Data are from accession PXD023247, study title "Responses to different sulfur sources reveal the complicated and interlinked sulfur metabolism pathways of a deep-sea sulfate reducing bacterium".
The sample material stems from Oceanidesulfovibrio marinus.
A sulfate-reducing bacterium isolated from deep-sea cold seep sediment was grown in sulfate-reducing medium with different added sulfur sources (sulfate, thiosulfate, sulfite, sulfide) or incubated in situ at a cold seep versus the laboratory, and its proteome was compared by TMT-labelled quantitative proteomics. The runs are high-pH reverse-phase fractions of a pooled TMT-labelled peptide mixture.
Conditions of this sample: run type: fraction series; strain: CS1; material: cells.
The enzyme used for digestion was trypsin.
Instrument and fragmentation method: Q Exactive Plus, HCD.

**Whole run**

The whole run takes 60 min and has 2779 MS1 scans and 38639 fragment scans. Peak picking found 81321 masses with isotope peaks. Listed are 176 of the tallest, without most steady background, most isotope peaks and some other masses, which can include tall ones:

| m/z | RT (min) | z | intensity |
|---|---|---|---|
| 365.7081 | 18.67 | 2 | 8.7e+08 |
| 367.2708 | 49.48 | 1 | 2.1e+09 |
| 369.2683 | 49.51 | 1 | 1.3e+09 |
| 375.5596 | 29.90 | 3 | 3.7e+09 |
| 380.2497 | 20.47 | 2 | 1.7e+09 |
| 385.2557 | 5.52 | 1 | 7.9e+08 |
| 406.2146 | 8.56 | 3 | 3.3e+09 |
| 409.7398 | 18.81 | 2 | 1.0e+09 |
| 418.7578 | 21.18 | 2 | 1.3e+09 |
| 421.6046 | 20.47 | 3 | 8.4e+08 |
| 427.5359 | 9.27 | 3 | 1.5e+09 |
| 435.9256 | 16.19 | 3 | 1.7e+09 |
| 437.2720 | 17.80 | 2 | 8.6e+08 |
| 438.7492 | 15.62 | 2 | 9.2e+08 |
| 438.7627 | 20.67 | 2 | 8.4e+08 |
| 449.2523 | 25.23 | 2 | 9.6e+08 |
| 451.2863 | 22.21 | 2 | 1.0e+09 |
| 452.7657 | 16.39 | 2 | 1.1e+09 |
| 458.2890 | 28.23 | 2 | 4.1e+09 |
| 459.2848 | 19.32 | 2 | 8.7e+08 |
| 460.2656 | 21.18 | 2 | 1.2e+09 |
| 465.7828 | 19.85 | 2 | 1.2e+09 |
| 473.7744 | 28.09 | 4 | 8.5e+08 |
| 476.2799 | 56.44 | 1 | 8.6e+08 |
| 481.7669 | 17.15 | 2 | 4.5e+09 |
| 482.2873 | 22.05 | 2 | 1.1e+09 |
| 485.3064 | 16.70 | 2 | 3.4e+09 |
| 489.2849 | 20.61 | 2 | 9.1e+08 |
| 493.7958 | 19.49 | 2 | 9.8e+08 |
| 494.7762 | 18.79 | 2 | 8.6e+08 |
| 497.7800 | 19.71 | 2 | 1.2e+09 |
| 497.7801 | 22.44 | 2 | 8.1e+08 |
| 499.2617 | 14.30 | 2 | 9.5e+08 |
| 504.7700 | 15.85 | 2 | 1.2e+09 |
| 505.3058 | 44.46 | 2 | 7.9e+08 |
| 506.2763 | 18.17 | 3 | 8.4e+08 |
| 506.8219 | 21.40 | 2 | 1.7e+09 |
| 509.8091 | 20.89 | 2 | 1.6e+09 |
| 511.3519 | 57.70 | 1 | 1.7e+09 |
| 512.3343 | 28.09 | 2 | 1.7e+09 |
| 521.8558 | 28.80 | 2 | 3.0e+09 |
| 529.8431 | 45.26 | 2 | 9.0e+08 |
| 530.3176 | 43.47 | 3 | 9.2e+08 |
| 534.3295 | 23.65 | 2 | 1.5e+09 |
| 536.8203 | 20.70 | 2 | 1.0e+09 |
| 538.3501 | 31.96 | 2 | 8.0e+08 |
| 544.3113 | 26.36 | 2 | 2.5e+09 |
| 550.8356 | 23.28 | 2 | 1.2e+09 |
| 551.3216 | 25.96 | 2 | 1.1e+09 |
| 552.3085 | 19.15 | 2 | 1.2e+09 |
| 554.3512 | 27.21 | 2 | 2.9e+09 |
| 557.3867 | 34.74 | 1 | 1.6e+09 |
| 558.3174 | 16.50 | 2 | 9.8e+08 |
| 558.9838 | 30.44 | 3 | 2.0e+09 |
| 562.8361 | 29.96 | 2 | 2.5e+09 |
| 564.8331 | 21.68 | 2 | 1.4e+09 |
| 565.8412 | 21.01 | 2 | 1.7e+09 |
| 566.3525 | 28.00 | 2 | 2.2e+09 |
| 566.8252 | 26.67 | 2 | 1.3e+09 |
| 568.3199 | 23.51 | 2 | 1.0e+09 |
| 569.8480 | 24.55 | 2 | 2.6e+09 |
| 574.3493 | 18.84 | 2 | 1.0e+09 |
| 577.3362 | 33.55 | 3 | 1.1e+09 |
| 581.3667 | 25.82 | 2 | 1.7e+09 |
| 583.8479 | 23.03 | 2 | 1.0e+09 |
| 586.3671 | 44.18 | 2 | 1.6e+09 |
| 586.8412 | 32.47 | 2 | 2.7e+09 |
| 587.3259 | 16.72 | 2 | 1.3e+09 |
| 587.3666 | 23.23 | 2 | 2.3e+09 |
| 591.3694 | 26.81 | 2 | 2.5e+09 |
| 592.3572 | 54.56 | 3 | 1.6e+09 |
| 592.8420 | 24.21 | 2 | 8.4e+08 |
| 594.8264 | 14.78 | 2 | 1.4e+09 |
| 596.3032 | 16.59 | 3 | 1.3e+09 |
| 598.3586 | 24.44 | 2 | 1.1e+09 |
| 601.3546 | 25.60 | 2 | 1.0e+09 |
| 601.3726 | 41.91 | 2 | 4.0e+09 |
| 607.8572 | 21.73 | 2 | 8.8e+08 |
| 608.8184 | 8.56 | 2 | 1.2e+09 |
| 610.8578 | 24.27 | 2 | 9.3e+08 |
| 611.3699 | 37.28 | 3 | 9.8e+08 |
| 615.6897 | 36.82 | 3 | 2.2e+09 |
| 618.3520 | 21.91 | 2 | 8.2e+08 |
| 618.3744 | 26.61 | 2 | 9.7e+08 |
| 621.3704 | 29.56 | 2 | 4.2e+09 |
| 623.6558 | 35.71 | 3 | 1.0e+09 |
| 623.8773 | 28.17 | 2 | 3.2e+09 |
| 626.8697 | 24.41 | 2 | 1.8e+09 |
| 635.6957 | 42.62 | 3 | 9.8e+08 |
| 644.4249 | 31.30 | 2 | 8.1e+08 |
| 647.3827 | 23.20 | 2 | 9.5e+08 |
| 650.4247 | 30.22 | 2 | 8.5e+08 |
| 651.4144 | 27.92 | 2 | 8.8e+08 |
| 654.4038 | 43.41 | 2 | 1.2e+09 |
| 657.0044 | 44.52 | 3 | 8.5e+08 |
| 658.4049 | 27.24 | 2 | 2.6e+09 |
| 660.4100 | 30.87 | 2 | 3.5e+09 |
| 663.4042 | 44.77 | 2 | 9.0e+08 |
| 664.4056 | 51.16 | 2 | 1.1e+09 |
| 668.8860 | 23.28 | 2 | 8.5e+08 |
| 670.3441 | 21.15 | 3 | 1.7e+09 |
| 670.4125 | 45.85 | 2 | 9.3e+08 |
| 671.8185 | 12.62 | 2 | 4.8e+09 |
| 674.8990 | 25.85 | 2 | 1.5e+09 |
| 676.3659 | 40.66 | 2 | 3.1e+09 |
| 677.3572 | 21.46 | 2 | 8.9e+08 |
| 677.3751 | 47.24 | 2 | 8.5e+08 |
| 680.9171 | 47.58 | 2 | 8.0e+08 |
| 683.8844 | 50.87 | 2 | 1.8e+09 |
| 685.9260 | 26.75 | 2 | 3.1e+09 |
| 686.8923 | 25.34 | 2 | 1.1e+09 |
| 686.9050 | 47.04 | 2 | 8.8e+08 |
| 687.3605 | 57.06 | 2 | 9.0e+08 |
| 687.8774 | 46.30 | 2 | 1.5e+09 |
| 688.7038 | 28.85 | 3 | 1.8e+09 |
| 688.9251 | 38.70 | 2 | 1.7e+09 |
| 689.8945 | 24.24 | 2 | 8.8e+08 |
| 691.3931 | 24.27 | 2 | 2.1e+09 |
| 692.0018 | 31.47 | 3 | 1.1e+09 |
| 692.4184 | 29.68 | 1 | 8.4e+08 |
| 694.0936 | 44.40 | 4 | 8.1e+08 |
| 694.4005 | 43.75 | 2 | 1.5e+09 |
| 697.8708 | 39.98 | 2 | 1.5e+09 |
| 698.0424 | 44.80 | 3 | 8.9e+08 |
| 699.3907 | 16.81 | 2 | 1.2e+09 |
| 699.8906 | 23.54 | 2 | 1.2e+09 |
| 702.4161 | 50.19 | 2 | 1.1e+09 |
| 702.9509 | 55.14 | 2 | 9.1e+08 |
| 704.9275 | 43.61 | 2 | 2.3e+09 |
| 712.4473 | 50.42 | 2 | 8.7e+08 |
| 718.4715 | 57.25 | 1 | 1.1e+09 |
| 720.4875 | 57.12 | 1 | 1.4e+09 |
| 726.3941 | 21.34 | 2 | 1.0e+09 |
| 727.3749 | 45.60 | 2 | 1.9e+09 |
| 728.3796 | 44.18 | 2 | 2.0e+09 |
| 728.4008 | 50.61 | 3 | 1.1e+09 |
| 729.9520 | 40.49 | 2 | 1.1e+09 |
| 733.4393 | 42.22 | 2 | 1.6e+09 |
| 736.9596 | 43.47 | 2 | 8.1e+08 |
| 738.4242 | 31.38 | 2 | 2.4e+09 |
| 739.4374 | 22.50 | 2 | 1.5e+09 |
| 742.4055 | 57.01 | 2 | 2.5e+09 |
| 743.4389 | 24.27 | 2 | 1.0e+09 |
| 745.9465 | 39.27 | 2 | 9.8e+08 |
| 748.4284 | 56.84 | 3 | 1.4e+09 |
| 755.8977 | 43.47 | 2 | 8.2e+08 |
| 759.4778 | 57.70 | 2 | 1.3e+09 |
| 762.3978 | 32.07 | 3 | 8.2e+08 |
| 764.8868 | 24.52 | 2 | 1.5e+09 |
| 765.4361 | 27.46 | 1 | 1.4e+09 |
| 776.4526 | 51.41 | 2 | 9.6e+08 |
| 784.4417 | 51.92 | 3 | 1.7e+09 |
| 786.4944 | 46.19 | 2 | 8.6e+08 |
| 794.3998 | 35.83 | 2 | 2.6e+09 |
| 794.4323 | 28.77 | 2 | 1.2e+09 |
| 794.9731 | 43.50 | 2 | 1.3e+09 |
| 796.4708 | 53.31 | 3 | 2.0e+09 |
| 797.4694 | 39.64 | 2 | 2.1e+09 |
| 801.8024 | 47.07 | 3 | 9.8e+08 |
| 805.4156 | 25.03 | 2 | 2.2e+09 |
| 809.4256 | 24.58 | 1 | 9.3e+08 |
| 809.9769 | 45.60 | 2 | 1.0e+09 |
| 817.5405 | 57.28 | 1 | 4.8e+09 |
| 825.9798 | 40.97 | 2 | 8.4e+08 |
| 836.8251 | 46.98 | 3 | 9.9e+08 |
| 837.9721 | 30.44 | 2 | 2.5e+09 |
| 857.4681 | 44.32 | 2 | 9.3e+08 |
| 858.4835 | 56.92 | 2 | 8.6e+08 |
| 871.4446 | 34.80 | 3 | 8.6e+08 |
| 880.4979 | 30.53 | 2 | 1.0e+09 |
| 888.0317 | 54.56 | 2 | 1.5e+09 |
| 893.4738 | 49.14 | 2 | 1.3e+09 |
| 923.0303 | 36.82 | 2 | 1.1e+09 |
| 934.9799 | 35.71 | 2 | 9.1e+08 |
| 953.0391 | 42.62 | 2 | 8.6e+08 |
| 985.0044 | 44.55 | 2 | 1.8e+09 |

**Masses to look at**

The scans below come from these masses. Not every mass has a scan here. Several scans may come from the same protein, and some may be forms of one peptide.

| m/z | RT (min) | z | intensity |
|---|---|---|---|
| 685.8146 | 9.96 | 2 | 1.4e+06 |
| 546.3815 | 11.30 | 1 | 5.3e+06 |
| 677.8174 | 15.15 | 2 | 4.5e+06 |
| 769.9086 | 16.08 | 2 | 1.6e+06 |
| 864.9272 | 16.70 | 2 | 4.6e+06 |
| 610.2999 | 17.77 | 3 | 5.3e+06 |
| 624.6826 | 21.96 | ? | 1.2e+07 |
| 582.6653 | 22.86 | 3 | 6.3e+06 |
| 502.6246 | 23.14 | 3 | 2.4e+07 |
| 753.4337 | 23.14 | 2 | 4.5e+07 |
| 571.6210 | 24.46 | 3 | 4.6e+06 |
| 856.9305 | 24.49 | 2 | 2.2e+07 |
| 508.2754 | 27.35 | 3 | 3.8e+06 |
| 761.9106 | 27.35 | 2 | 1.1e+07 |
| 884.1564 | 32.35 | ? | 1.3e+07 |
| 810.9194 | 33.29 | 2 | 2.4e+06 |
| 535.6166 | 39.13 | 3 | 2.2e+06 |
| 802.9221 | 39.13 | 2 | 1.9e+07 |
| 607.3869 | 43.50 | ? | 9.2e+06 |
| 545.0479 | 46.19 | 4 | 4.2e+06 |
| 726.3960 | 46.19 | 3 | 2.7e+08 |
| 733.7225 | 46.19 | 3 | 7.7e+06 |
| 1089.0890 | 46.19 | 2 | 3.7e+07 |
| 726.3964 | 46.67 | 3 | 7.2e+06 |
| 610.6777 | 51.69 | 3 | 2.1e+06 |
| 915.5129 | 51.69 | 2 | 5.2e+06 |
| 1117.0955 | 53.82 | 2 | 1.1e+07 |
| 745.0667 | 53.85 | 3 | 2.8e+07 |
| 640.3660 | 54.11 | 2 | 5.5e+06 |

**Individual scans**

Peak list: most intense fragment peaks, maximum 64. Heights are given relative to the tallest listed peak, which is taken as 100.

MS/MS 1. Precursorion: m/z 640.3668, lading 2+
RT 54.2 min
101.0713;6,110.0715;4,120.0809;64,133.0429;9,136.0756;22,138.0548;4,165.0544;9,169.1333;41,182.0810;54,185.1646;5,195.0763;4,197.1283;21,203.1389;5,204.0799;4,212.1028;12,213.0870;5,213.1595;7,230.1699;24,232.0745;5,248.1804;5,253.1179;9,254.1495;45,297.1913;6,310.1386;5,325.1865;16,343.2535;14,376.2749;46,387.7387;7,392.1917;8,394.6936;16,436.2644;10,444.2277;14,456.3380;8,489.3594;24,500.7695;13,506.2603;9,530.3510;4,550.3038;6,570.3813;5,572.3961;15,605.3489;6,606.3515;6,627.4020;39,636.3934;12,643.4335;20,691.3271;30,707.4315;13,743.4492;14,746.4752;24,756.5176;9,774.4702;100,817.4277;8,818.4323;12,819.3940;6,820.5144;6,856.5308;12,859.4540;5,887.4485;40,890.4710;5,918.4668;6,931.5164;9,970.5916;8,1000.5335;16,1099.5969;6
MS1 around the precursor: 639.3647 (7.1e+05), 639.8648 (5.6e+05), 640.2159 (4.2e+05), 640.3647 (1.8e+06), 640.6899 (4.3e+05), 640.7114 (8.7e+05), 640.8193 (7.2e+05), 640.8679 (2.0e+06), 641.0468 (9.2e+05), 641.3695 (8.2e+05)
Assignment: (tmt)-IIGGGFPVGAY - 0.99
From: Glutamate-1-semialdehyde 2,1-aminomutase (hemL, A0A6P1ZE28)
Identified fragments:
182.08,y1
253.12,y2
310.14,y3
506.26,y5
343.25,b1
456.34,b2
570.38,b4
627.40,b5
774.47,b6
970.59,b8
746.48,a6
254.15,int PVG
325.19,int PVGA
120.08,imm(F)
136.08,imm(Y)
230.17,intact tag

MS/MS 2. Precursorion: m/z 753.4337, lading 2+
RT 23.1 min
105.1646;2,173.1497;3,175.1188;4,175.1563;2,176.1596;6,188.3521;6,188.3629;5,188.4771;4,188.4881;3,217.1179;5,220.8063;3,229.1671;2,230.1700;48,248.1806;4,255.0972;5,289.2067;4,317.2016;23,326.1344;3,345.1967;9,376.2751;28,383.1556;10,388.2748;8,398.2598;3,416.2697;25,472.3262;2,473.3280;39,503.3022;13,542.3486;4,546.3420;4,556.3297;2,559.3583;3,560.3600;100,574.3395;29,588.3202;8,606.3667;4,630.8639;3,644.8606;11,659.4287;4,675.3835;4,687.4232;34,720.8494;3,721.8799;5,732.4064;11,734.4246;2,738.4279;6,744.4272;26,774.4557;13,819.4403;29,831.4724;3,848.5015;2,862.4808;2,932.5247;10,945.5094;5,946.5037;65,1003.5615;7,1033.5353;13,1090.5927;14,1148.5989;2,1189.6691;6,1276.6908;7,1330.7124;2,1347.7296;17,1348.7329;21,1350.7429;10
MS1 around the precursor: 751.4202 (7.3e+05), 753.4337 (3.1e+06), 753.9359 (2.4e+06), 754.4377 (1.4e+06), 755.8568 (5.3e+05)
Assignment: (tmt)-SVSAISGDSPK(tmt) - 0.99
From: Sigma-54-dependent Fis family transcriptional regulator (E8L03_20155, A0ABX6NMZ3)
Identified fragments:
376.28,y1
473.33,y2
560.36,y3
675.38,y4
732.41,y5
819.44,y6
932.52,y7
1003.56,y8
1090.59,y9
1189.67,y10
317.20,b1
416.27,b2
503.30,b3
574.34,b4
687.42,b5
774.46,b6
831.47,b7
946.50,b8
1033.54,b9
542.35,y3-H2O
398.26,b2-H2O
556.33,b4-H2O
289.21,a1
388.27,a2
546.34,a4
659.43,a5
744.43,prec-H2O++
230.17,intact tag

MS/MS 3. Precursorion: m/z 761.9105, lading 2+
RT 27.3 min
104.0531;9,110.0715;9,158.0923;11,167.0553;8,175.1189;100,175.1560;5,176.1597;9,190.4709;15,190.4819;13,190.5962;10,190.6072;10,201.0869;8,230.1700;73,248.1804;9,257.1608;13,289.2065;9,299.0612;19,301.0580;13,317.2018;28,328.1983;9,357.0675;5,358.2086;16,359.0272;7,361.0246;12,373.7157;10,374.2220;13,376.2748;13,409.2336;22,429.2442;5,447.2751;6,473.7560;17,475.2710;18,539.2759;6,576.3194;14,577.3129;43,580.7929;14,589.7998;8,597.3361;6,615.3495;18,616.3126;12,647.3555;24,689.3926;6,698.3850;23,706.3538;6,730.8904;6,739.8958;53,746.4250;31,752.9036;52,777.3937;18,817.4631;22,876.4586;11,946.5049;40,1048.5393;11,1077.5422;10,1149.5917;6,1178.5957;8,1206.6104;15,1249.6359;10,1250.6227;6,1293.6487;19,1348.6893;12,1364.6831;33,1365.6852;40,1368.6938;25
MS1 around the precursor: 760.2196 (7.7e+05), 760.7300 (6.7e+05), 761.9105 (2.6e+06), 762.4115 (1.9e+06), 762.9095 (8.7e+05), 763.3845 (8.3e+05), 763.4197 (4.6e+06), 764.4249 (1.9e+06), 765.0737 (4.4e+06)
Assignment: (tmt)-SGTTAVAEMTAVR - 0.99
From: Sigma-54-dependent Fis family transcriptional regulator (E8L03_20155, A0ABX6NMZ3)
Identified fragments:
175.12,y1
577.31,y5
706.35,y6
777.39,y7
876.46,y8
1048.54,y10
1149.59,y11
1206.61,y12
317.20,b1
374.22,b2
475.27,b3
576.32,b4
647.36,b5
746.43,b6
817.46,b7
946.50,b8
1077.54,b9
1178.60,b10
1249.64,b11
1348.69,b12
158.09,y1-NH3
257.16,y2-NH3
328.20,y3-NH3
429.24,y4-NH3
289.21,a1
447.28,a3
752.90,prec-H2O++
201.09,int AE
104.05,imm(M)
230.17,intact tag

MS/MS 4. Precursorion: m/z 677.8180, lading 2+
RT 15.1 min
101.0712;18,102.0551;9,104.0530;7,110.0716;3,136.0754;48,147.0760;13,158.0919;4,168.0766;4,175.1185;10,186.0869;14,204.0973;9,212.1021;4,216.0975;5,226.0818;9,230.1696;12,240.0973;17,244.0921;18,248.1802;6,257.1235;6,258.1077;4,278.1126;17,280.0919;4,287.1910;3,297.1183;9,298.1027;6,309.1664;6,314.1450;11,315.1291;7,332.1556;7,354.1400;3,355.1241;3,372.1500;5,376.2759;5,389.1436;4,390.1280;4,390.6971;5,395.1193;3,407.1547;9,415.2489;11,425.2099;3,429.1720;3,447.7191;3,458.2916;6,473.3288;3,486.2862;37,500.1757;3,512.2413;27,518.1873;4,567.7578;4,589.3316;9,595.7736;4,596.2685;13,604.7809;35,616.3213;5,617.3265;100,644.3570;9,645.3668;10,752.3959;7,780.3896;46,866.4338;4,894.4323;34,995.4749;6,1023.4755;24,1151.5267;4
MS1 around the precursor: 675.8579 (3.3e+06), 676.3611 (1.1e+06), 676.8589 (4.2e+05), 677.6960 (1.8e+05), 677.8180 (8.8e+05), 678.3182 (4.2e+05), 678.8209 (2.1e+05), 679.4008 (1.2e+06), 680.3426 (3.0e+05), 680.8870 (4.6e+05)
Assignment: (tmt)-GQAMYNEQGAG - 0.99
From: Putative glutamine transport system permease protein GlnP (DQK91_17575, A0A6P1ZCD7)
Identified fragments:
147.08,y2
204.10,y3
332.16,y4
287.19,b1
415.25,b2
486.29,b3
617.33,b4
780.39,b5
894.43,b6
1023.48,b7
1151.53,b8
186.09,y3-H2O
314.15,y4-H2O
315.13,y4-NH3
458.29,a3
589.33,a4
752.40,a5
866.43,a6
995.47,a7
216.10,int NE-CO
226.08,int NE-H2O
240.10,int EQ-H2O
244.09,int NE
257.12,int QGA
258.11,int EQ
278.11,int YN
354.14,int NEQ-H2O
372.15,int NEQ
389.14,int YNE-H2O
407.15,int YNE
429.17,int NEQG
101.07,imm(Q)
102.06,imm(E)
104.05,imm(M)
136.08,imm(Y)
230.17,intact tag

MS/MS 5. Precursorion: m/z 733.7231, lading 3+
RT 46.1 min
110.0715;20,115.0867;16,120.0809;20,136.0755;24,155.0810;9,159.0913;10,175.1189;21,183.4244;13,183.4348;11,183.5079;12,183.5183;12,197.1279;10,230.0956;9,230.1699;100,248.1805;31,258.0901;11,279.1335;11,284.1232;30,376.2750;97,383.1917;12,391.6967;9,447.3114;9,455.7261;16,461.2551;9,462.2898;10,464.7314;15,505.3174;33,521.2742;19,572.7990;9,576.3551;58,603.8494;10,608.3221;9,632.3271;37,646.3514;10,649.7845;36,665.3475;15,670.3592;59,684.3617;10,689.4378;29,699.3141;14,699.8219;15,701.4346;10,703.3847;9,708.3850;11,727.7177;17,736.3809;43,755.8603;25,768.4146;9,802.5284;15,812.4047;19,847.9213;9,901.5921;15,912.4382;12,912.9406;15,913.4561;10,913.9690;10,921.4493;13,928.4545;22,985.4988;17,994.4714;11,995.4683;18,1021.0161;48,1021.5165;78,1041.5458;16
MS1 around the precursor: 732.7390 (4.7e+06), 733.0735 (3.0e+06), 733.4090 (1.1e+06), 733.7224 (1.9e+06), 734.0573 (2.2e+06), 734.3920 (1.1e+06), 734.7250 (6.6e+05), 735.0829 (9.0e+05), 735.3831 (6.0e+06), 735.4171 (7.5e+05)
Assignment: (tmt)-GSSFGAPC(cam)PGEVLLAEK(tmt), carrying a sodium ion in place of a proton (+21.982 Da) at an undetermined site - 0.90
From: Glutamate-1-semialdehyde 2,1-aminomutase (hemL, A0A6P1ZE28)
Identified fragments:
376.28,y1
505.32,y2
576.36,y3
689.44,y4
802.53,y5
901.59,y6
603.85,y9++
461.26,b3
608.32,b4
665.35,b5
736.38,b6
708.39,a6
727.72,prec-H2O+++
120.08,imm(F)
230.17,intact tag

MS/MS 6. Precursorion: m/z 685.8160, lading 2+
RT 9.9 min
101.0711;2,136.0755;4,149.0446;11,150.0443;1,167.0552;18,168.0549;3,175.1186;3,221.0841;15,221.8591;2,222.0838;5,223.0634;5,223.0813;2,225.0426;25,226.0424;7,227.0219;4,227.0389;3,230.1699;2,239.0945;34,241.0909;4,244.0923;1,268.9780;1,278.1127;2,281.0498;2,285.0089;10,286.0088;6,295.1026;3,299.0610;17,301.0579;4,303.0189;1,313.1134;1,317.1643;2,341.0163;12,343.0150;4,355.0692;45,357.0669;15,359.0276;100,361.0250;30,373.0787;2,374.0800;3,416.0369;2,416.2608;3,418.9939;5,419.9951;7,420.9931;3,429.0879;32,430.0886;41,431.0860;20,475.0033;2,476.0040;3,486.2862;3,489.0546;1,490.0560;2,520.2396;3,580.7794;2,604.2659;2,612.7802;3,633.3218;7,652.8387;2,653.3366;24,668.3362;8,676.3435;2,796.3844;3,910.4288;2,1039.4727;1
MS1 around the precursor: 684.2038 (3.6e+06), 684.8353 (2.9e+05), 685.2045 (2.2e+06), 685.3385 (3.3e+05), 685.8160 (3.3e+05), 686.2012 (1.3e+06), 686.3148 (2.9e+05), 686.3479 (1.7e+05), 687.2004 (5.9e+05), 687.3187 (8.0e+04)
Against scan 4, this peptide measures about 16.00 Da heavier. Recurring here: that scan's b3. Shifted by that mass: that scan's b4 to 633.32, b5 to 796.38, b6 to 910.43, b7 to 1039.47.
Assignment: (tmt)-GQAM(ox)YNEQGAG - 0.75; or another sequence or form - 0.25
From: Putative glutamine transport system permease protein GlnP (DQK91_17575, A0A6P1ZCD7), if the peptide is right
Identified fragments:
486.29,b3
633.32,b4
796.38,b5
910.43,b6
1039.47,b7
101.07,imm(Q)
136.08,imm(Y)
230.17,intact tag

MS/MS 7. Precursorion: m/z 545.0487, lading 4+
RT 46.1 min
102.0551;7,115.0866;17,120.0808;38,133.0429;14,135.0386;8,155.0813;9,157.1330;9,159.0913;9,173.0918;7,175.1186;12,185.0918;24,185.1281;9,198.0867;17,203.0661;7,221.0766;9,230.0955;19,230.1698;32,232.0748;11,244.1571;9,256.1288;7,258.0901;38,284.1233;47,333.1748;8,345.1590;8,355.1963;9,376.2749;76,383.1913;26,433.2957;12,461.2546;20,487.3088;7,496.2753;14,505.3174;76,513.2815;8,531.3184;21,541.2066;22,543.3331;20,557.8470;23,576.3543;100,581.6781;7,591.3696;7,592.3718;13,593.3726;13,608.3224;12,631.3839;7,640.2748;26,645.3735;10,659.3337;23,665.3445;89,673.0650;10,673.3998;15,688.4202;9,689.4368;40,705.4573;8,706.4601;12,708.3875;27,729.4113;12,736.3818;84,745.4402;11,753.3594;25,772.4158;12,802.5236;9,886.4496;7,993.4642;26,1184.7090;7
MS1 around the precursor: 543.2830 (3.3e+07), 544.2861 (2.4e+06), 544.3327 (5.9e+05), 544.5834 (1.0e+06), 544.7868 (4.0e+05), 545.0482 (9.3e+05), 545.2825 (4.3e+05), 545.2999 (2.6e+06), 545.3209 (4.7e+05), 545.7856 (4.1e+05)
Against scan 5, the neutral mass is about 21.98 Da lighter. Recurring here: scan 5's b4, b5, b6, y1, y2, y3, y4 and y5.
Assignment: (tmt)-GSSFGAPC(cam)PGEVLLAEK(tmt) - 0.99
From: Glutamate-1-semialdehyde 2,1-aminomutase (hemL, A0A6P1ZE28)
Identified fragments:
376.27,y1
505.32,y2
576.35,y3
689.44,y4
802.52,y5
1184.71,y9
461.25,b3
608.32,b4
665.34,b5
736.38,b6
993.46,b8
487.31,y2-H2O
244.16,y2-H2O++
708.39,a6
155.08,int PG
157.13,int LA-CO
185.13,int LA
230.10,int PC(cam)-CO
258.09,int PC(cam)
284.12,int PGE
383.19,int PGEV
496.28,int PGEVL
541.21,int PC(cam)PGE
640.27,int PC(cam)PGEV
102.06,imm(E)
120.08,imm(F)
133.04,imm(C(cam))
230.17,intact tag

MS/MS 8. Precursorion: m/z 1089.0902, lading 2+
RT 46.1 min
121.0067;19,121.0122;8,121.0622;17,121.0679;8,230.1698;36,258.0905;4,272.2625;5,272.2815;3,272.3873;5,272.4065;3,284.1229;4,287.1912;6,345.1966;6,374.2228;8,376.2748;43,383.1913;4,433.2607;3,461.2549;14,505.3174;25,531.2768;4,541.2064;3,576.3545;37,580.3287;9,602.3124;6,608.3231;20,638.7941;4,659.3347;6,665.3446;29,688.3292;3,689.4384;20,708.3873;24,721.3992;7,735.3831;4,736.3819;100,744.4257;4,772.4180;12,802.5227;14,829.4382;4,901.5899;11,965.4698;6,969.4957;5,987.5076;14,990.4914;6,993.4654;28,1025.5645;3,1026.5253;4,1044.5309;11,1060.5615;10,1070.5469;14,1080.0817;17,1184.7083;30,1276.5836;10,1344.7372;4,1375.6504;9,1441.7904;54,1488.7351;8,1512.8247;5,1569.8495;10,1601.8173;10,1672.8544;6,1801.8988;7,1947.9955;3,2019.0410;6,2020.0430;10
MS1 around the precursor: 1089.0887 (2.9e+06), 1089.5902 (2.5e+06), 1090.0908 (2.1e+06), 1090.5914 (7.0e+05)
The same neutral mass as scan 7, in a different charge state and at about the same time. Shared peaks include that scan's b6, b8, y1, y2, y3, y4, y5 and y9.
Assignment: (tmt)-GSSFGAPC(cam)PGEVLLAEK(tmt) - 0.99
From: Glutamate-1-semialdehyde 2,1-aminomutase (hemL, A0A6P1ZE28)
Identified fragments:
376.27,y1
505.32,y2
576.35,y3
689.44,y4
802.52,y5
901.59,y6
1184.71,y9
1344.74,y10
1441.79,y11
721.40,y11++
1512.82,y12
1569.85,y13
287.19,b1
374.22,b2
461.25,b3
608.32,b4
665.34,b5
736.38,b6
993.47,b8
1276.58,b11
1375.65,b12
1488.74,b13
1601.82,b14
1672.85,b15
1801.90,b16
433.26,a3
580.33,a4
708.39,a6
965.47,a8
1080.08,prec-H2O++
258.09,int PC(cam)
284.12,int PGE
383.19,int PGEV
541.21,int PC(cam)PGE
230.17,intact tag

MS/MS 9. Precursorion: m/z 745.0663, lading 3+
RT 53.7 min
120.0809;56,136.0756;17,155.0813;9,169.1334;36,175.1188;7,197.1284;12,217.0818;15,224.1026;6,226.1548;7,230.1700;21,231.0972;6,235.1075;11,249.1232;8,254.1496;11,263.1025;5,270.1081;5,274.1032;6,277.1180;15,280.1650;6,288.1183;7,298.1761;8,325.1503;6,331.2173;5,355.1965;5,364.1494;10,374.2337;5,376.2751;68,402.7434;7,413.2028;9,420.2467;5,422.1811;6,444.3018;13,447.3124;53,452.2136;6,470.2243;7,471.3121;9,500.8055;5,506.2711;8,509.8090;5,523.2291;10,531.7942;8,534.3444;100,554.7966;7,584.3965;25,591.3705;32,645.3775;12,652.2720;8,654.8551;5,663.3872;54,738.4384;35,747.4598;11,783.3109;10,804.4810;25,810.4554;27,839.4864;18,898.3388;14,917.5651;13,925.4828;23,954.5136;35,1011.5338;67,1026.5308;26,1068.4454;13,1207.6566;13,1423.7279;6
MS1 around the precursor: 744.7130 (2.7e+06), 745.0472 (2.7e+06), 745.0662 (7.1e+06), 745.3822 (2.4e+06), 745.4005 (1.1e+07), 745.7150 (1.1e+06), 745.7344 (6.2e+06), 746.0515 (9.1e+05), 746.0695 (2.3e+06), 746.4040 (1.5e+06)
Assignment: (tmt)-TLFFTDGPVTDFESAK(tmt) - 0.99
From: Glutamate-1-semialdehyde 2,1-aminomutase (hemL, A0A6P1ZE28)
Identified fragments:
376.28,y1
447.31,y2
534.34,y3
663.39,y4
810.46,y5
925.48,y6
1026.53,y7
331.22,b1
444.30,b2
591.37,b3
738.44,b4
839.49,b5
954.51,b6
1011.53,b7
1207.66,b9
1423.73,b11
645.38,y4-H2O
155.08,int GP
169.13,int PV-CO
197.13,int PV
217.08,int TD
235.11,int DF-CO
249.12,int FT
254.15,int GPV
263.10,int DF
270.11,int DGP
274.10,int TDG
277.12,int FE
280.17,int PVT-H2O
288.12,int ESA
298.18,int PVT
355.20,int GPVT
364.15,int FTD
413.20,int PVTD
120.08,imm(F)
230.17,intact tag

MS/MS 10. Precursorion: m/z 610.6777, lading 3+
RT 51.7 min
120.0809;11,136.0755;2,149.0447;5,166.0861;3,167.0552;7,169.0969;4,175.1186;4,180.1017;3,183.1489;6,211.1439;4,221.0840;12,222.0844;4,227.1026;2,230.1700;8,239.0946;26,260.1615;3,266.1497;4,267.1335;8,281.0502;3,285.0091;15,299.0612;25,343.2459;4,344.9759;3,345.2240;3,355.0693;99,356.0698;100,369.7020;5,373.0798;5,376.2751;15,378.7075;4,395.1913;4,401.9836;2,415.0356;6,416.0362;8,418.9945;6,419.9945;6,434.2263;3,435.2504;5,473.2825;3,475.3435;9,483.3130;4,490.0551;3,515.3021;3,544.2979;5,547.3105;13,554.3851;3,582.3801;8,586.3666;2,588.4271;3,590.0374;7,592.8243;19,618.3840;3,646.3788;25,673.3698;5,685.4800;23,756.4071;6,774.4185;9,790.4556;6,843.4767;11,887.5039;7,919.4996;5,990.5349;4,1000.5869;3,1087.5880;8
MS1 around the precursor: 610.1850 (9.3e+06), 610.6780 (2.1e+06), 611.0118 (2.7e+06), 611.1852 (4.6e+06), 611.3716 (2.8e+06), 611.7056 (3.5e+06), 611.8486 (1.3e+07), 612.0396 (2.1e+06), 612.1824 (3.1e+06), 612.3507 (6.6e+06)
Assignment: (tmt)-M(ox)GLVPPAEGFLQGLR - 0.99
From: Glutamate-1-semialdehyde 2,1-aminomutase (hemL, A0A6P1ZE28)
Identified fragments:
175.12,y1
345.22,y3
473.28,y4
586.37,y5
790.46,y7
919.50,y8
990.53,y9
1087.59,y10
544.30,y10++
592.82,y11++
434.23,b2
547.31,b3
646.38,b4
483.31,b3-CH4SO
582.38,b4-CH4SO
618.38,a4
120.08,imm(F)
230.17,intact tag

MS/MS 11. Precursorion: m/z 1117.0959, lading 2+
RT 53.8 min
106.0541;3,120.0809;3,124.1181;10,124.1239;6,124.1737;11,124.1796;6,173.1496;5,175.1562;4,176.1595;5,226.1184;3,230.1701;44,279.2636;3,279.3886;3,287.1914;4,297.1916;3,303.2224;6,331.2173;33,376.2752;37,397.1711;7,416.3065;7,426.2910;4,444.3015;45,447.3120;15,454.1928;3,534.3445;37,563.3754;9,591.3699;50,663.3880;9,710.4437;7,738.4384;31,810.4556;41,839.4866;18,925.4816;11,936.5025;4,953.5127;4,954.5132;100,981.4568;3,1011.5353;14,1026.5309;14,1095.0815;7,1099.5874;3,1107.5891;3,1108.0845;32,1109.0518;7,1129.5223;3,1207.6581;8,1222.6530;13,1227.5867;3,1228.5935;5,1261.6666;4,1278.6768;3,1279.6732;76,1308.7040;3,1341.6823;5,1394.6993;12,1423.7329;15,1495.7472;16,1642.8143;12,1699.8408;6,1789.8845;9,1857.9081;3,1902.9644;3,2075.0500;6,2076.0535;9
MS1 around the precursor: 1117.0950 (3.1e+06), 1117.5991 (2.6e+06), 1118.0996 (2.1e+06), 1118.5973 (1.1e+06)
The same neutral mass as scan 9, in a different charge state and at about the same time. Shared peaks include that scan's b11, y1, y2, y3, y4, y5, y6 and y7.
Assignment: (tmt)-TLFFTDGPVTDFESAK(tmt) - 0.99
From: Glutamate-1-semialdehyde 2,1-aminomutase (hemL, A0A6P1ZE28)
Identified fragments:
376.28,y1
447.31,y2
534.34,y3
663.39,y4
810.46,y5
925.48,y6
1026.53,y7
1222.65,y9
1279.67,y10
1394.70,y11
1495.75,y12
1642.81,y13
1789.88,y14
1902.96,y15
331.22,b1
444.30,b2
591.37,b3
738.44,b4
839.49,b5
954.51,b6
1011.54,b7
1207.66,b9
1308.70,b10
1423.73,b11
1699.84,b13
1857.91,b15
1107.59,y8-H2O
1261.67,y10-H2O
426.29,b2-H2O
936.50,b6-H2O
303.22,a1
416.31,a2
563.38,a3
710.44,a4
1108.08,prec-H2O++
120.08,imm(F)
230.17,intact tag

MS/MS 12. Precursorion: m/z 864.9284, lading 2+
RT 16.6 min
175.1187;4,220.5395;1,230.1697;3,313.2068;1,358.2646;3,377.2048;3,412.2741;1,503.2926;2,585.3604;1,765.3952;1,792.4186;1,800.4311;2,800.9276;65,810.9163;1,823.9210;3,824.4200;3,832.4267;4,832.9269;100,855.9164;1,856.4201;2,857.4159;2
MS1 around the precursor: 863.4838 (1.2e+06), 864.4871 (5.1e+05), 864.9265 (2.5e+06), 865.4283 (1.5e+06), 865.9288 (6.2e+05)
Assignment: (tmt)-M(ox)VNSGTEATM(ox)SALR - 0.60; or another sequence or form - 0.40
From: Glutamate-1-semialdehyde 2,1-aminomutase (hemL, A0A6P1ZE28), if the peptide is right
Identified fragments:
175.12,y1
765.40,y7
377.20,b1
412.27,b2-CH4SO
832.93,prec-CH4SO++
855.92,prec-H2O++
856.42,prec-NH3++
230.17,intact tag

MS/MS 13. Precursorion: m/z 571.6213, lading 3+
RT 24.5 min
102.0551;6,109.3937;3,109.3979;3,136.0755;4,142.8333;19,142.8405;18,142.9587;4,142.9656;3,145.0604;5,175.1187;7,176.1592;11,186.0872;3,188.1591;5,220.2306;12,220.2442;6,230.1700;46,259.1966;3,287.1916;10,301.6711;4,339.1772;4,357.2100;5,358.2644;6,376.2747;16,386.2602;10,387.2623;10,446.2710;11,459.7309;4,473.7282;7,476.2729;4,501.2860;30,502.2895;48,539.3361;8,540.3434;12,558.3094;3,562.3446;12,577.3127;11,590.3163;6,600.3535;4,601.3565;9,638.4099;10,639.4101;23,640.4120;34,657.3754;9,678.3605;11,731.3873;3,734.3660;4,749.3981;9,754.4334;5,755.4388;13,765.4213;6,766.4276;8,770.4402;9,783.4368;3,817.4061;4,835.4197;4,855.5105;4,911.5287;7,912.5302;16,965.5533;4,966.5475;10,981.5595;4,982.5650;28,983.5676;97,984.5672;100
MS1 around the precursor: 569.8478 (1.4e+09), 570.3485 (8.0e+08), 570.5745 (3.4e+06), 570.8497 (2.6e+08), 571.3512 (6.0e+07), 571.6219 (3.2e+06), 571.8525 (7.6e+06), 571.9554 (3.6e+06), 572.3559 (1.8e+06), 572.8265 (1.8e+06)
Assignment: (tmt)-M(ox)VNSGTEATMSALR - 0.90
From: Glutamate-1-semialdehyde 2,1-aminomutase (hemL, A0A6P1ZE28)
Identified fragments:
175.12,y1
446.27,y4
577.31,y5
678.36,y6
749.40,y7
476.27,b2
590.32,b3
734.37,b5
835.42,b6
731.39,y7-H2O
817.41,b6-H2O
102.06,imm(E)
230.17,intact tag

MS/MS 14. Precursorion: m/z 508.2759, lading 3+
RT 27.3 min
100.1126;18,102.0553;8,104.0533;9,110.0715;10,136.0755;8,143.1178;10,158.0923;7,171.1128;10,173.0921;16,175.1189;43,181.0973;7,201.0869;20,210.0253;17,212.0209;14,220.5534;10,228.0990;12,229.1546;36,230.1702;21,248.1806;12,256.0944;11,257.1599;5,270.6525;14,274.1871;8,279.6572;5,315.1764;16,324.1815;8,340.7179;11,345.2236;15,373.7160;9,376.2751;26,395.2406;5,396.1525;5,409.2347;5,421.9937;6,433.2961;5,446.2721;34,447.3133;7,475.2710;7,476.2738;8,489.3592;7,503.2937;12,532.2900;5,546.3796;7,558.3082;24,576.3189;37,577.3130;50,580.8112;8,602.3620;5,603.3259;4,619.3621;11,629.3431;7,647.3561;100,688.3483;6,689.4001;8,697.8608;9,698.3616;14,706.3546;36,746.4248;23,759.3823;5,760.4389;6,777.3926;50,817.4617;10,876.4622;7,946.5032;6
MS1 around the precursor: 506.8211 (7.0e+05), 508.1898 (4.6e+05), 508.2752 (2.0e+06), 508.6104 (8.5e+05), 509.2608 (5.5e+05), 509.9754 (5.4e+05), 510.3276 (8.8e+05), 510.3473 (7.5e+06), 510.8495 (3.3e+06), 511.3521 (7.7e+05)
Same neutral mass as scan 3, in a different charge state and at about the same time. The peaks in common include that scan's b6, b7, b8, y1, y5, y6, y7 and y8.
Assignment: (tmt)-SGTTAVAEMTAVR - 0.99
From: Sigma-54-dependent Fis family transcriptional regulator (E8L03_20155, A0ABX6NMZ3)
Identified fragments:
175.12,y1
274.19,y2
345.22,y3
446.27,y4
577.31,y5
706.35,y6
777.39,y7
876.46,y8
475.27,b3
576.32,b4
647.36,b5
746.42,b6
817.46,b7
946.50,b8
158.09,y1-NH3
257.16,y2-NH3
688.35,y6-H2O
759.38,y7-H2O
558.31,b4-H2O
629.34,b5-H2O
619.36,a5
143.12,int AV-CO
171.11,int AV
173.09,int TA
201.09,int AE
102.06,imm(E)
104.05,imm(M)
230.17,intact tag

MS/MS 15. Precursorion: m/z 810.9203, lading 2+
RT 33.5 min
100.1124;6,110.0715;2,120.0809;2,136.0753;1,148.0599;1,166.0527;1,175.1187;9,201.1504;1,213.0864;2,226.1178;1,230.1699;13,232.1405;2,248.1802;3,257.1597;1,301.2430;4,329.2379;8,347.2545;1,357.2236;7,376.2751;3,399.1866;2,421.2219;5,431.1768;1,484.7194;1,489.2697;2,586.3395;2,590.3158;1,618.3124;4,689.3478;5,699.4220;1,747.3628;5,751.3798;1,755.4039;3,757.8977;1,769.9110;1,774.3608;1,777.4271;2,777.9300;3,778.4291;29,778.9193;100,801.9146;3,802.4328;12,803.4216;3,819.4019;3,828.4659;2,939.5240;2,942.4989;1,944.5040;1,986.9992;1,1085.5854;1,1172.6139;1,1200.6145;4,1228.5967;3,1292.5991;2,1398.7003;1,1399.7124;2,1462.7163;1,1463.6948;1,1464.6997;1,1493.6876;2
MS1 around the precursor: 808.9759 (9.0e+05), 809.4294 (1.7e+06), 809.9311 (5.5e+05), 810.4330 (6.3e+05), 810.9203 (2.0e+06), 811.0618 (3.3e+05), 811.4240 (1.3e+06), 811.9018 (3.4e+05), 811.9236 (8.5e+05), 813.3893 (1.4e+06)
Assignment: (tmt)-VC(cam)EALPSVDM(ox)VR - 0.99
From: Glutamate-1-semialdehyde 2,1-aminomutase (hemL, A0A6P1ZE28)
Identified fragments:
175.12,y1
421.22,y3
819.40,y7
1292.60,y11
329.24,b1
489.27,b2
618.31,b3
689.35,b4
802.43,b5
1085.59,b8
1200.61,b9
257.16,y2-NH3
357.22,y3-CH4SO
755.40,y7-CH4SO
939.52,y9-CH4SO
1228.60,y11-CH4SO
301.24,a1
590.32,a3
1172.61,a9
778.92,prec-CH4SO++
801.91,prec-H2O++
399.19,int PSVD
230.17,intact tag

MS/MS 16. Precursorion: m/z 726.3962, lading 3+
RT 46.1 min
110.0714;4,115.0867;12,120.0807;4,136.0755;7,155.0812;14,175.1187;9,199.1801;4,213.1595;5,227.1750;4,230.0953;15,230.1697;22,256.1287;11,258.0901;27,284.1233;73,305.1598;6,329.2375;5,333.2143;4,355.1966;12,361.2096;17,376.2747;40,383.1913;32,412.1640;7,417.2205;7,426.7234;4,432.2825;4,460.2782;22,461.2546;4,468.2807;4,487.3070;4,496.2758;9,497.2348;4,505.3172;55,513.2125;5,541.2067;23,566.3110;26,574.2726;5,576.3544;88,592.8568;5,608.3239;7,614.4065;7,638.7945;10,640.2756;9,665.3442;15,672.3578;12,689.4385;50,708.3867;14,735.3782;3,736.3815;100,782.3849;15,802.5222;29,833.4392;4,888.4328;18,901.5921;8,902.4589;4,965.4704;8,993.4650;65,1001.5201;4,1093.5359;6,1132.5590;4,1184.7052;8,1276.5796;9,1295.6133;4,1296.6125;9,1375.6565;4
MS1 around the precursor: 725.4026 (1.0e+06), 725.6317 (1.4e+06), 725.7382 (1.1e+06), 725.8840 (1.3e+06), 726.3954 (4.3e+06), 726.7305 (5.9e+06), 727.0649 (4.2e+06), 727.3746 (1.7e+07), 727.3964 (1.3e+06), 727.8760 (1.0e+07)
Same neutral mass as scan 8, in a different charge state and at about the same time. Shared peaks include that scan's b12, y1, y2, y3, y4, y5, y6 and y9.
Assignment: (tmt)-GSSFGAPC(cam)PGEVLLAEK(tmt) - 0.99
From: Glutamate-1-semialdehyde 2,1-aminomutase (hemL, A0A6P1ZE28)
Identified fragments:
376.27,y1
505.32,y2
576.35,y3
689.44,y4
802.52,y5
901.59,y6
1184.71,y9
592.86,y9++
461.25,b3
608.32,b4
665.34,b5
736.38,b6
833.44,b7
993.47,b8
1276.58,b11
1375.66,b12
487.31,y2-H2O
708.39,a6
965.47,a8
155.08,int PG
199.18,int LL-CO
213.16,int VL
227.18,int LL
230.10,int PC(cam)-CO
258.09,int PC(cam)
284.12,int PGE
383.19,int PGEV
412.16,int PC(cam)PG
496.28,int PGEVL
541.21,int PC(cam)PGE
640.28,int PC(cam)PGEV
120.08,imm(F)
230.17,intact tag

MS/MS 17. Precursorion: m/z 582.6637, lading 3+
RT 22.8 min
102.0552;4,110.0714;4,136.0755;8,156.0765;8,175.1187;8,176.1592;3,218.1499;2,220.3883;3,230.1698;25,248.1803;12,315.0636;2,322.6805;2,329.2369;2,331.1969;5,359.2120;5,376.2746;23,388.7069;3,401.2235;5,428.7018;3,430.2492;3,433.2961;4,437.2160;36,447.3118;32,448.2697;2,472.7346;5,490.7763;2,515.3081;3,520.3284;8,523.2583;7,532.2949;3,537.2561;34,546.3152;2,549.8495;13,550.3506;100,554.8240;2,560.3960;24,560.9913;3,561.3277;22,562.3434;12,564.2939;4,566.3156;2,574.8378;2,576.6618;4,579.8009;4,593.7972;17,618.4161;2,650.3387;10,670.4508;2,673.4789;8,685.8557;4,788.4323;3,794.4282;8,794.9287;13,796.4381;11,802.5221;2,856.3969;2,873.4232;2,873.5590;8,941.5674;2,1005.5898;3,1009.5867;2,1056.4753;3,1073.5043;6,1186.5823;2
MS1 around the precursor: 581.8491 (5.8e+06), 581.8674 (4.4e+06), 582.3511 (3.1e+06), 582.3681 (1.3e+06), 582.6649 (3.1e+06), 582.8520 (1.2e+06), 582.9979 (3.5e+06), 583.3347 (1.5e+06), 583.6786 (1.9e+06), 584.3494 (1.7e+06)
Assignment: (tmt)-ERENDAEILAK(tmt) - 0.99
From: Sigma-54-dependent Fis family transcriptional regulator (E8L03_20155, A0ABX6NMZ3)
Identified fragments:
376.27,y1
447.31,y2
560.40,y3
673.48,y4
802.52,y5
873.56,y6
359.21,b1
515.31,b2
322.68,b3++
873.42,b5
437.22,b5++
472.73,b6++
1073.50,b7
537.26,b7++
1186.58,b8
593.80,b8++
650.34,b9++
685.86,b10++
856.40,b5-NH3
428.70,b5-NH3++
1056.48,b7-NH3
576.66,prec-H2O+++
102.06,imm(E)
230.17,intact tag

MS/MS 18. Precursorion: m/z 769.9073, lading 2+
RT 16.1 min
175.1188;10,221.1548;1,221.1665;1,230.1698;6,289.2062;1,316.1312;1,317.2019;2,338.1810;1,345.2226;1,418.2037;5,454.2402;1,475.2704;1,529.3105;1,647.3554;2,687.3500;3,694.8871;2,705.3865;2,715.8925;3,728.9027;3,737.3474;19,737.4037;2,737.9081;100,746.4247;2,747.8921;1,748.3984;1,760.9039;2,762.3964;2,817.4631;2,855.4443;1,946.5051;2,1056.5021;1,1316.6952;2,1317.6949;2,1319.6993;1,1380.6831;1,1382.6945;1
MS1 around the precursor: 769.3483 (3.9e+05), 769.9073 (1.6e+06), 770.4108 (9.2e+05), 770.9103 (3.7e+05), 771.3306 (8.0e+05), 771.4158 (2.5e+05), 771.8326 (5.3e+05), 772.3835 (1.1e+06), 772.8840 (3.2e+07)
Against scan 3, the neutral mass is about 15.99 Da heavier. The peaks in common include that scan's b1, b3, b5, b6, b7, b8 and y1.
Assignment: (tmt)-SGTTAVAEM(ox)TAVR - 0.90
From: Sigma-54-dependent Fis family transcriptional regulator (E8L03_20155, A0ABX6NMZ3)
Identified fragments:
175.12,y1
345.22,y3
317.20,b1
475.27,b3
647.36,b5
746.42,b6
817.46,b7
946.51,b8
529.31,y5-CH4SO
289.21,a1
737.91,prec-CH4SO++
760.90,prec-H2O++
230.17,intact tag

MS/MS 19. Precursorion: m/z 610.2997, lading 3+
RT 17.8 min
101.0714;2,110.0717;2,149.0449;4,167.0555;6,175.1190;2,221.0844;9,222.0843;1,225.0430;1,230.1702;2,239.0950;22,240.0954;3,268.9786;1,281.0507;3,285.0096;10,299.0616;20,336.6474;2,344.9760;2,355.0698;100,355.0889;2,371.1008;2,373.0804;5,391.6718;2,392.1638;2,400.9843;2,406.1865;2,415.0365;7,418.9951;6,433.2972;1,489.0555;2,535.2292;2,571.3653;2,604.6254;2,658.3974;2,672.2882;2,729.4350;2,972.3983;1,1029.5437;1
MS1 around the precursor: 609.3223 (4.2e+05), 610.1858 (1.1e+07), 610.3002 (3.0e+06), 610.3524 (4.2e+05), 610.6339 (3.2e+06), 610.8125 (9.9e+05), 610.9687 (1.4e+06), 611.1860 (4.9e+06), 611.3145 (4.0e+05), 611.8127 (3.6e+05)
Assignment: (tmt)-LLDSAQGDQHEAC(cam)R - 0.90
From: Sigma-54-dependent Fis family transcriptional regulator (E8L03_20155, A0ABX6NMZ3)
Identified fragments:
175.12,y1
406.19,y3
535.23,y4
672.29,y5
336.65,y5++
972.40,y8
571.37,b3
658.40,b4
729.44,b5
1029.54,b8
391.67,y6-H2O++
392.16,y6-NH3++
604.63,prec-NH3+++
101.07,imm(Q)
110.07,imm(H)
230.17,intact tag

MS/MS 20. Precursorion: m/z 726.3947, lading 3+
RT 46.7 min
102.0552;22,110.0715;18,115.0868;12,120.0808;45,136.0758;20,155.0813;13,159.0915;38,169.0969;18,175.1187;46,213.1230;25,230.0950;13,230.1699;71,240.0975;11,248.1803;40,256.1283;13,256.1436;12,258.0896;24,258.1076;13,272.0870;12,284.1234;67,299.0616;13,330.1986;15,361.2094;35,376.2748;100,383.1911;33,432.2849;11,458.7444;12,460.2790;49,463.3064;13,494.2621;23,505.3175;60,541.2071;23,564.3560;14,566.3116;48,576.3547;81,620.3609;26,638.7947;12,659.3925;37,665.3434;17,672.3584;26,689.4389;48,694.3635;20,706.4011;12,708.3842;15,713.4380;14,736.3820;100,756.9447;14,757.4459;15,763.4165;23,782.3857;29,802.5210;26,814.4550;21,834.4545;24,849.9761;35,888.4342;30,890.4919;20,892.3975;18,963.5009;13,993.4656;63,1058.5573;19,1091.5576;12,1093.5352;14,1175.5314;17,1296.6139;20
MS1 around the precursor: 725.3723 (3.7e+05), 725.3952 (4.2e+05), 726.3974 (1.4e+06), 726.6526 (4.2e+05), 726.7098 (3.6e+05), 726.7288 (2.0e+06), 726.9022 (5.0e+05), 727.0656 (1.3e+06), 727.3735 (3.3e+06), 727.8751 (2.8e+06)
Same neutral mass as scan 7, at another charge. Recurring here: scan 7's b5, b6, b8, y1, y2, y3, y4 and y5.
Assignment: (tmt)-GSSFGAPC(cam)PGEVLLAEK(tmt) - 0.99
From: Glutamate-1-semialdehyde 2,1-aminomutase (hemL, A0A6P1ZE28)
Identified fragments:
376.27,y1
505.32,y2
576.35,y3
689.44,y4
802.52,y5
665.34,b5
736.38,b6
993.47,b8
708.38,a6
284.12,int PGE
383.19,int PGEV
541.21,int PC(cam)PGE
102.06,imm(E)
120.08,imm(F)
230.17,intact tag
Apparently also in the isolation window: (tmt)-NIYVGNLPWSASEDEVR, 3+, precursor 726.71. Ions: y1 175.12, b3 620.36, b6 890.49, y8 892.40, y10 1175.53

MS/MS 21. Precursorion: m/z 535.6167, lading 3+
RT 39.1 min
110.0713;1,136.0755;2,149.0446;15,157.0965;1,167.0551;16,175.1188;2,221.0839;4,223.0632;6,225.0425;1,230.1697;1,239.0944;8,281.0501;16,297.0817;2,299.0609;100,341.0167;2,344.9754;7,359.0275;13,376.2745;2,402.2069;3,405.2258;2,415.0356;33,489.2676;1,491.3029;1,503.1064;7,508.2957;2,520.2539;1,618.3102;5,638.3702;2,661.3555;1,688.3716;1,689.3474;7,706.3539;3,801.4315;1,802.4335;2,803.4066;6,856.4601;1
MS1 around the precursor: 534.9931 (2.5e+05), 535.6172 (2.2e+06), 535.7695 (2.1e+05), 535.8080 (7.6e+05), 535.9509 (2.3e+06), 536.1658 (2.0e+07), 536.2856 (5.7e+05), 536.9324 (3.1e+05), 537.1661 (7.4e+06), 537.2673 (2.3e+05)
Against scan 15, the neutral mass is about 16.00 Da lighter. Recurring here: scan 15's b2, b3, b4, b5 and y1. Shifted by that mass: scan 15's y3 to 405.23, y7 to 803.41.
Assignment: (tmt)-VC(cam)EALPSVDMVR - 0.90
From: Glutamate-1-semialdehyde 2,1-aminomutase (hemL, A0A6P1ZE28)
Identified fragments:
175.12,y1
405.23,y3
520.25,y4
706.35,y6
803.41,y7
402.21,y7++
489.27,b2
618.31,b3
689.35,b4
802.43,b5
661.36,a4
230.17,intact tag

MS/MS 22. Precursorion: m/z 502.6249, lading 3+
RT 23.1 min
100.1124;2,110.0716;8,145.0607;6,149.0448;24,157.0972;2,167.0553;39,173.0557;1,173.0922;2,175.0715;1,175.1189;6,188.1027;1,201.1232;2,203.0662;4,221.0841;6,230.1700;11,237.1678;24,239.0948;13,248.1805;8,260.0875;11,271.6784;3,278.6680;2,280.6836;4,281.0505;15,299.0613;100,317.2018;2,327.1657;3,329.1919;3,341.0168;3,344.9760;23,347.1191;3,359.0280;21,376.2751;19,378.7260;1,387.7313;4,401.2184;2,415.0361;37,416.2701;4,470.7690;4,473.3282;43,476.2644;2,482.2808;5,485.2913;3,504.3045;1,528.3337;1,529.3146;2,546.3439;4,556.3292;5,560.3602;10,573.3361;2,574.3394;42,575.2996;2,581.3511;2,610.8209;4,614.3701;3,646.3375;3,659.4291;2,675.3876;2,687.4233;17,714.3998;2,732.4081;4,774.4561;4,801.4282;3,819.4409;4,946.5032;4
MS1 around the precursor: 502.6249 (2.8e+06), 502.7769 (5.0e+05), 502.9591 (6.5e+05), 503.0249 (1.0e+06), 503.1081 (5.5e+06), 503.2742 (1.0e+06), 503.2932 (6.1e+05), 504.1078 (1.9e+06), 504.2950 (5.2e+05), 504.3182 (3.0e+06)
The same neutral mass as scan 2, at another charge and at about the same time. Shared peaks include scan 2's b6, b8, y1, y2, y3, y4, y5 and y6.
Assignment: (tmt)-SVSAISGDSPK(tmt) - 0.99
From: Sigma-54-dependent Fis family transcriptional regulator (E8L03_20155, A0ABX6NMZ3)
Identified fragments:
376.28,y1
473.33,y2
237.17,y2++
560.36,y3
280.68,y3++
675.39,y4
732.41,y5
819.44,y6
317.20,b1
416.27,b2
574.34,b4
687.42,b5
774.46,b6
946.50,b8
271.68,y3-H2O++
329.19,y4-H2O++
714.40,y5-H2O
801.43,y6-H2O
401.22,y6-H2O++
485.29,b3-H2O
556.33,b4-H2O
546.34,a4
659.43,a5
260.09,int SGD
347.12,int SGDS
230.17,intact tag

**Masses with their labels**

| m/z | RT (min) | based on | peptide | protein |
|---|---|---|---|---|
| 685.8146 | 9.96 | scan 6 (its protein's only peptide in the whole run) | (tmt)-GQAM(ox)YNEQGAG (uncertain) | Putative glutamine transport system permease protein GlnP (A0A6P1ZCD7), if the peptide is right (rests on one peptide) |
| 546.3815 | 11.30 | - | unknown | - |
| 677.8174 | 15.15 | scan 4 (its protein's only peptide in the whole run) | (tmt)-GQAMYNEQGAG | Putative glutamine transport system permease protein GlnP (A0A6P1ZCD7) (rests on one peptide) |
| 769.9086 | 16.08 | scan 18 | (tmt)-SGTTAVAEM(ox)TAVR | Sigma-54-dependent Fis family transcriptional regulator (A0ABX6NMZ3) |
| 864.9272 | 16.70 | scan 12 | (tmt)-M(ox)VNSGTEATM(ox)SALR (uncertain) | hemL, if the peptide is right |
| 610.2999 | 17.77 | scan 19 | (tmt)-LLDSAQGDQHEAC(cam)R | Sigma-54-dependent Fis family transcriptional regulator (A0ABX6NMZ3) |
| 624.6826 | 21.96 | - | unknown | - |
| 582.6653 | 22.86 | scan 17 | (tmt)-ERENDAEILAK(tmt) | Sigma-54-dependent Fis family transcriptional regulator (A0ABX6NMZ3) |
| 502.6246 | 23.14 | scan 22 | (tmt)-SVSAISGDSPK(tmt) | Sigma-54-dependent Fis family transcriptional regulator (A0ABX6NMZ3) |
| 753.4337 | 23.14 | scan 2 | (tmt)-SVSAISGDSPK(tmt) | Sigma-54-dependent Fis family transcriptional regulator (A0ABX6NMZ3) |
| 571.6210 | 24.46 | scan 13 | (tmt)-M(ox)VNSGTEATMSALR | hemL |
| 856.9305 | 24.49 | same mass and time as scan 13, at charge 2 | (tmt)-M(ox)VNSGTEATMSALR | hemL |
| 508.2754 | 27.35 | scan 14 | (tmt)-SGTTAVAEMTAVR | Sigma-54-dependent Fis family transcriptional regulator (A0ABX6NMZ3) |
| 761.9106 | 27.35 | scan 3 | (tmt)-SGTTAVAEMTAVR | Sigma-54-dependent Fis family transcriptional regulator (A0ABX6NMZ3) |
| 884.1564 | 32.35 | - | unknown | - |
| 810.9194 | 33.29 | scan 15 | (tmt)-VC(cam)EALPSVDM(ox)VR | hemL |
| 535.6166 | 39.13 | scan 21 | (tmt)-VC(cam)EALPSVDMVR | hemL |
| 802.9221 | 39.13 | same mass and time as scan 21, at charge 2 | (tmt)-VC(cam)EALPSVDMVR | hemL |
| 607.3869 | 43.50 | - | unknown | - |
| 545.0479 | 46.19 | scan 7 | (tmt)-GSSFGAPC(cam)PGEVLLAEK(tmt) | hemL |
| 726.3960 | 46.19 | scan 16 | (tmt)-GSSFGAPC(cam)PGEVLLAEK(tmt) | hemL |
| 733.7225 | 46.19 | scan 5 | (tmt)-GSSFGAPC(cam)PGEVLLAEK(tmt), carrying a sodium ion in place of a proton (+21.982 Da) at an undetermined site | hemL |
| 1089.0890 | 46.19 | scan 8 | (tmt)-GSSFGAPC(cam)PGEVLLAEK(tmt) | hemL |
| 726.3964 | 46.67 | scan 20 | (tmt)-GSSFGAPC(cam)PGEVLLAEK(tmt) | hemL |
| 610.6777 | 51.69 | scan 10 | (tmt)-M(ox)GLVPPAEGFLQGLR | hemL |
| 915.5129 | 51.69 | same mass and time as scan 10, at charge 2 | (tmt)-M(ox)GLVPPAEGFLQGLR | hemL |
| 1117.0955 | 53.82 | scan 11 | (tmt)-TLFFTDGPVTDFESAK(tmt) | hemL |
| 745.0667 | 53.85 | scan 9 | (tmt)-TLFFTDGPVTDFESAK(tmt) | hemL |
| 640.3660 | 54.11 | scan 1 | (tmt)-IIGGGFPVGAY | hemL |

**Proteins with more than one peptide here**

- Scans 1, 5, 7, 8, 9, 10, 11, 13, 15, 16, 20 and 21: 6 peptides of Glutamate-1-semialdehyde 2,1-aminomutase (hemL, A0A6P1ZE28). These scans cover residues 82-124, 210-224, 266-276 and 355-370 of its 422 residues. Scan 12 may belong here too.
- Scans 2, 3, 14, 17, 18, 19 and 22: 4 peptides of Sigma-54-dependent Fis family transcriptional regulator (E8L03_20155, A0ABX6NMZ3). These scans cover residues 5-17, 147-157, 324-334 and 454-467 of its 488 residues.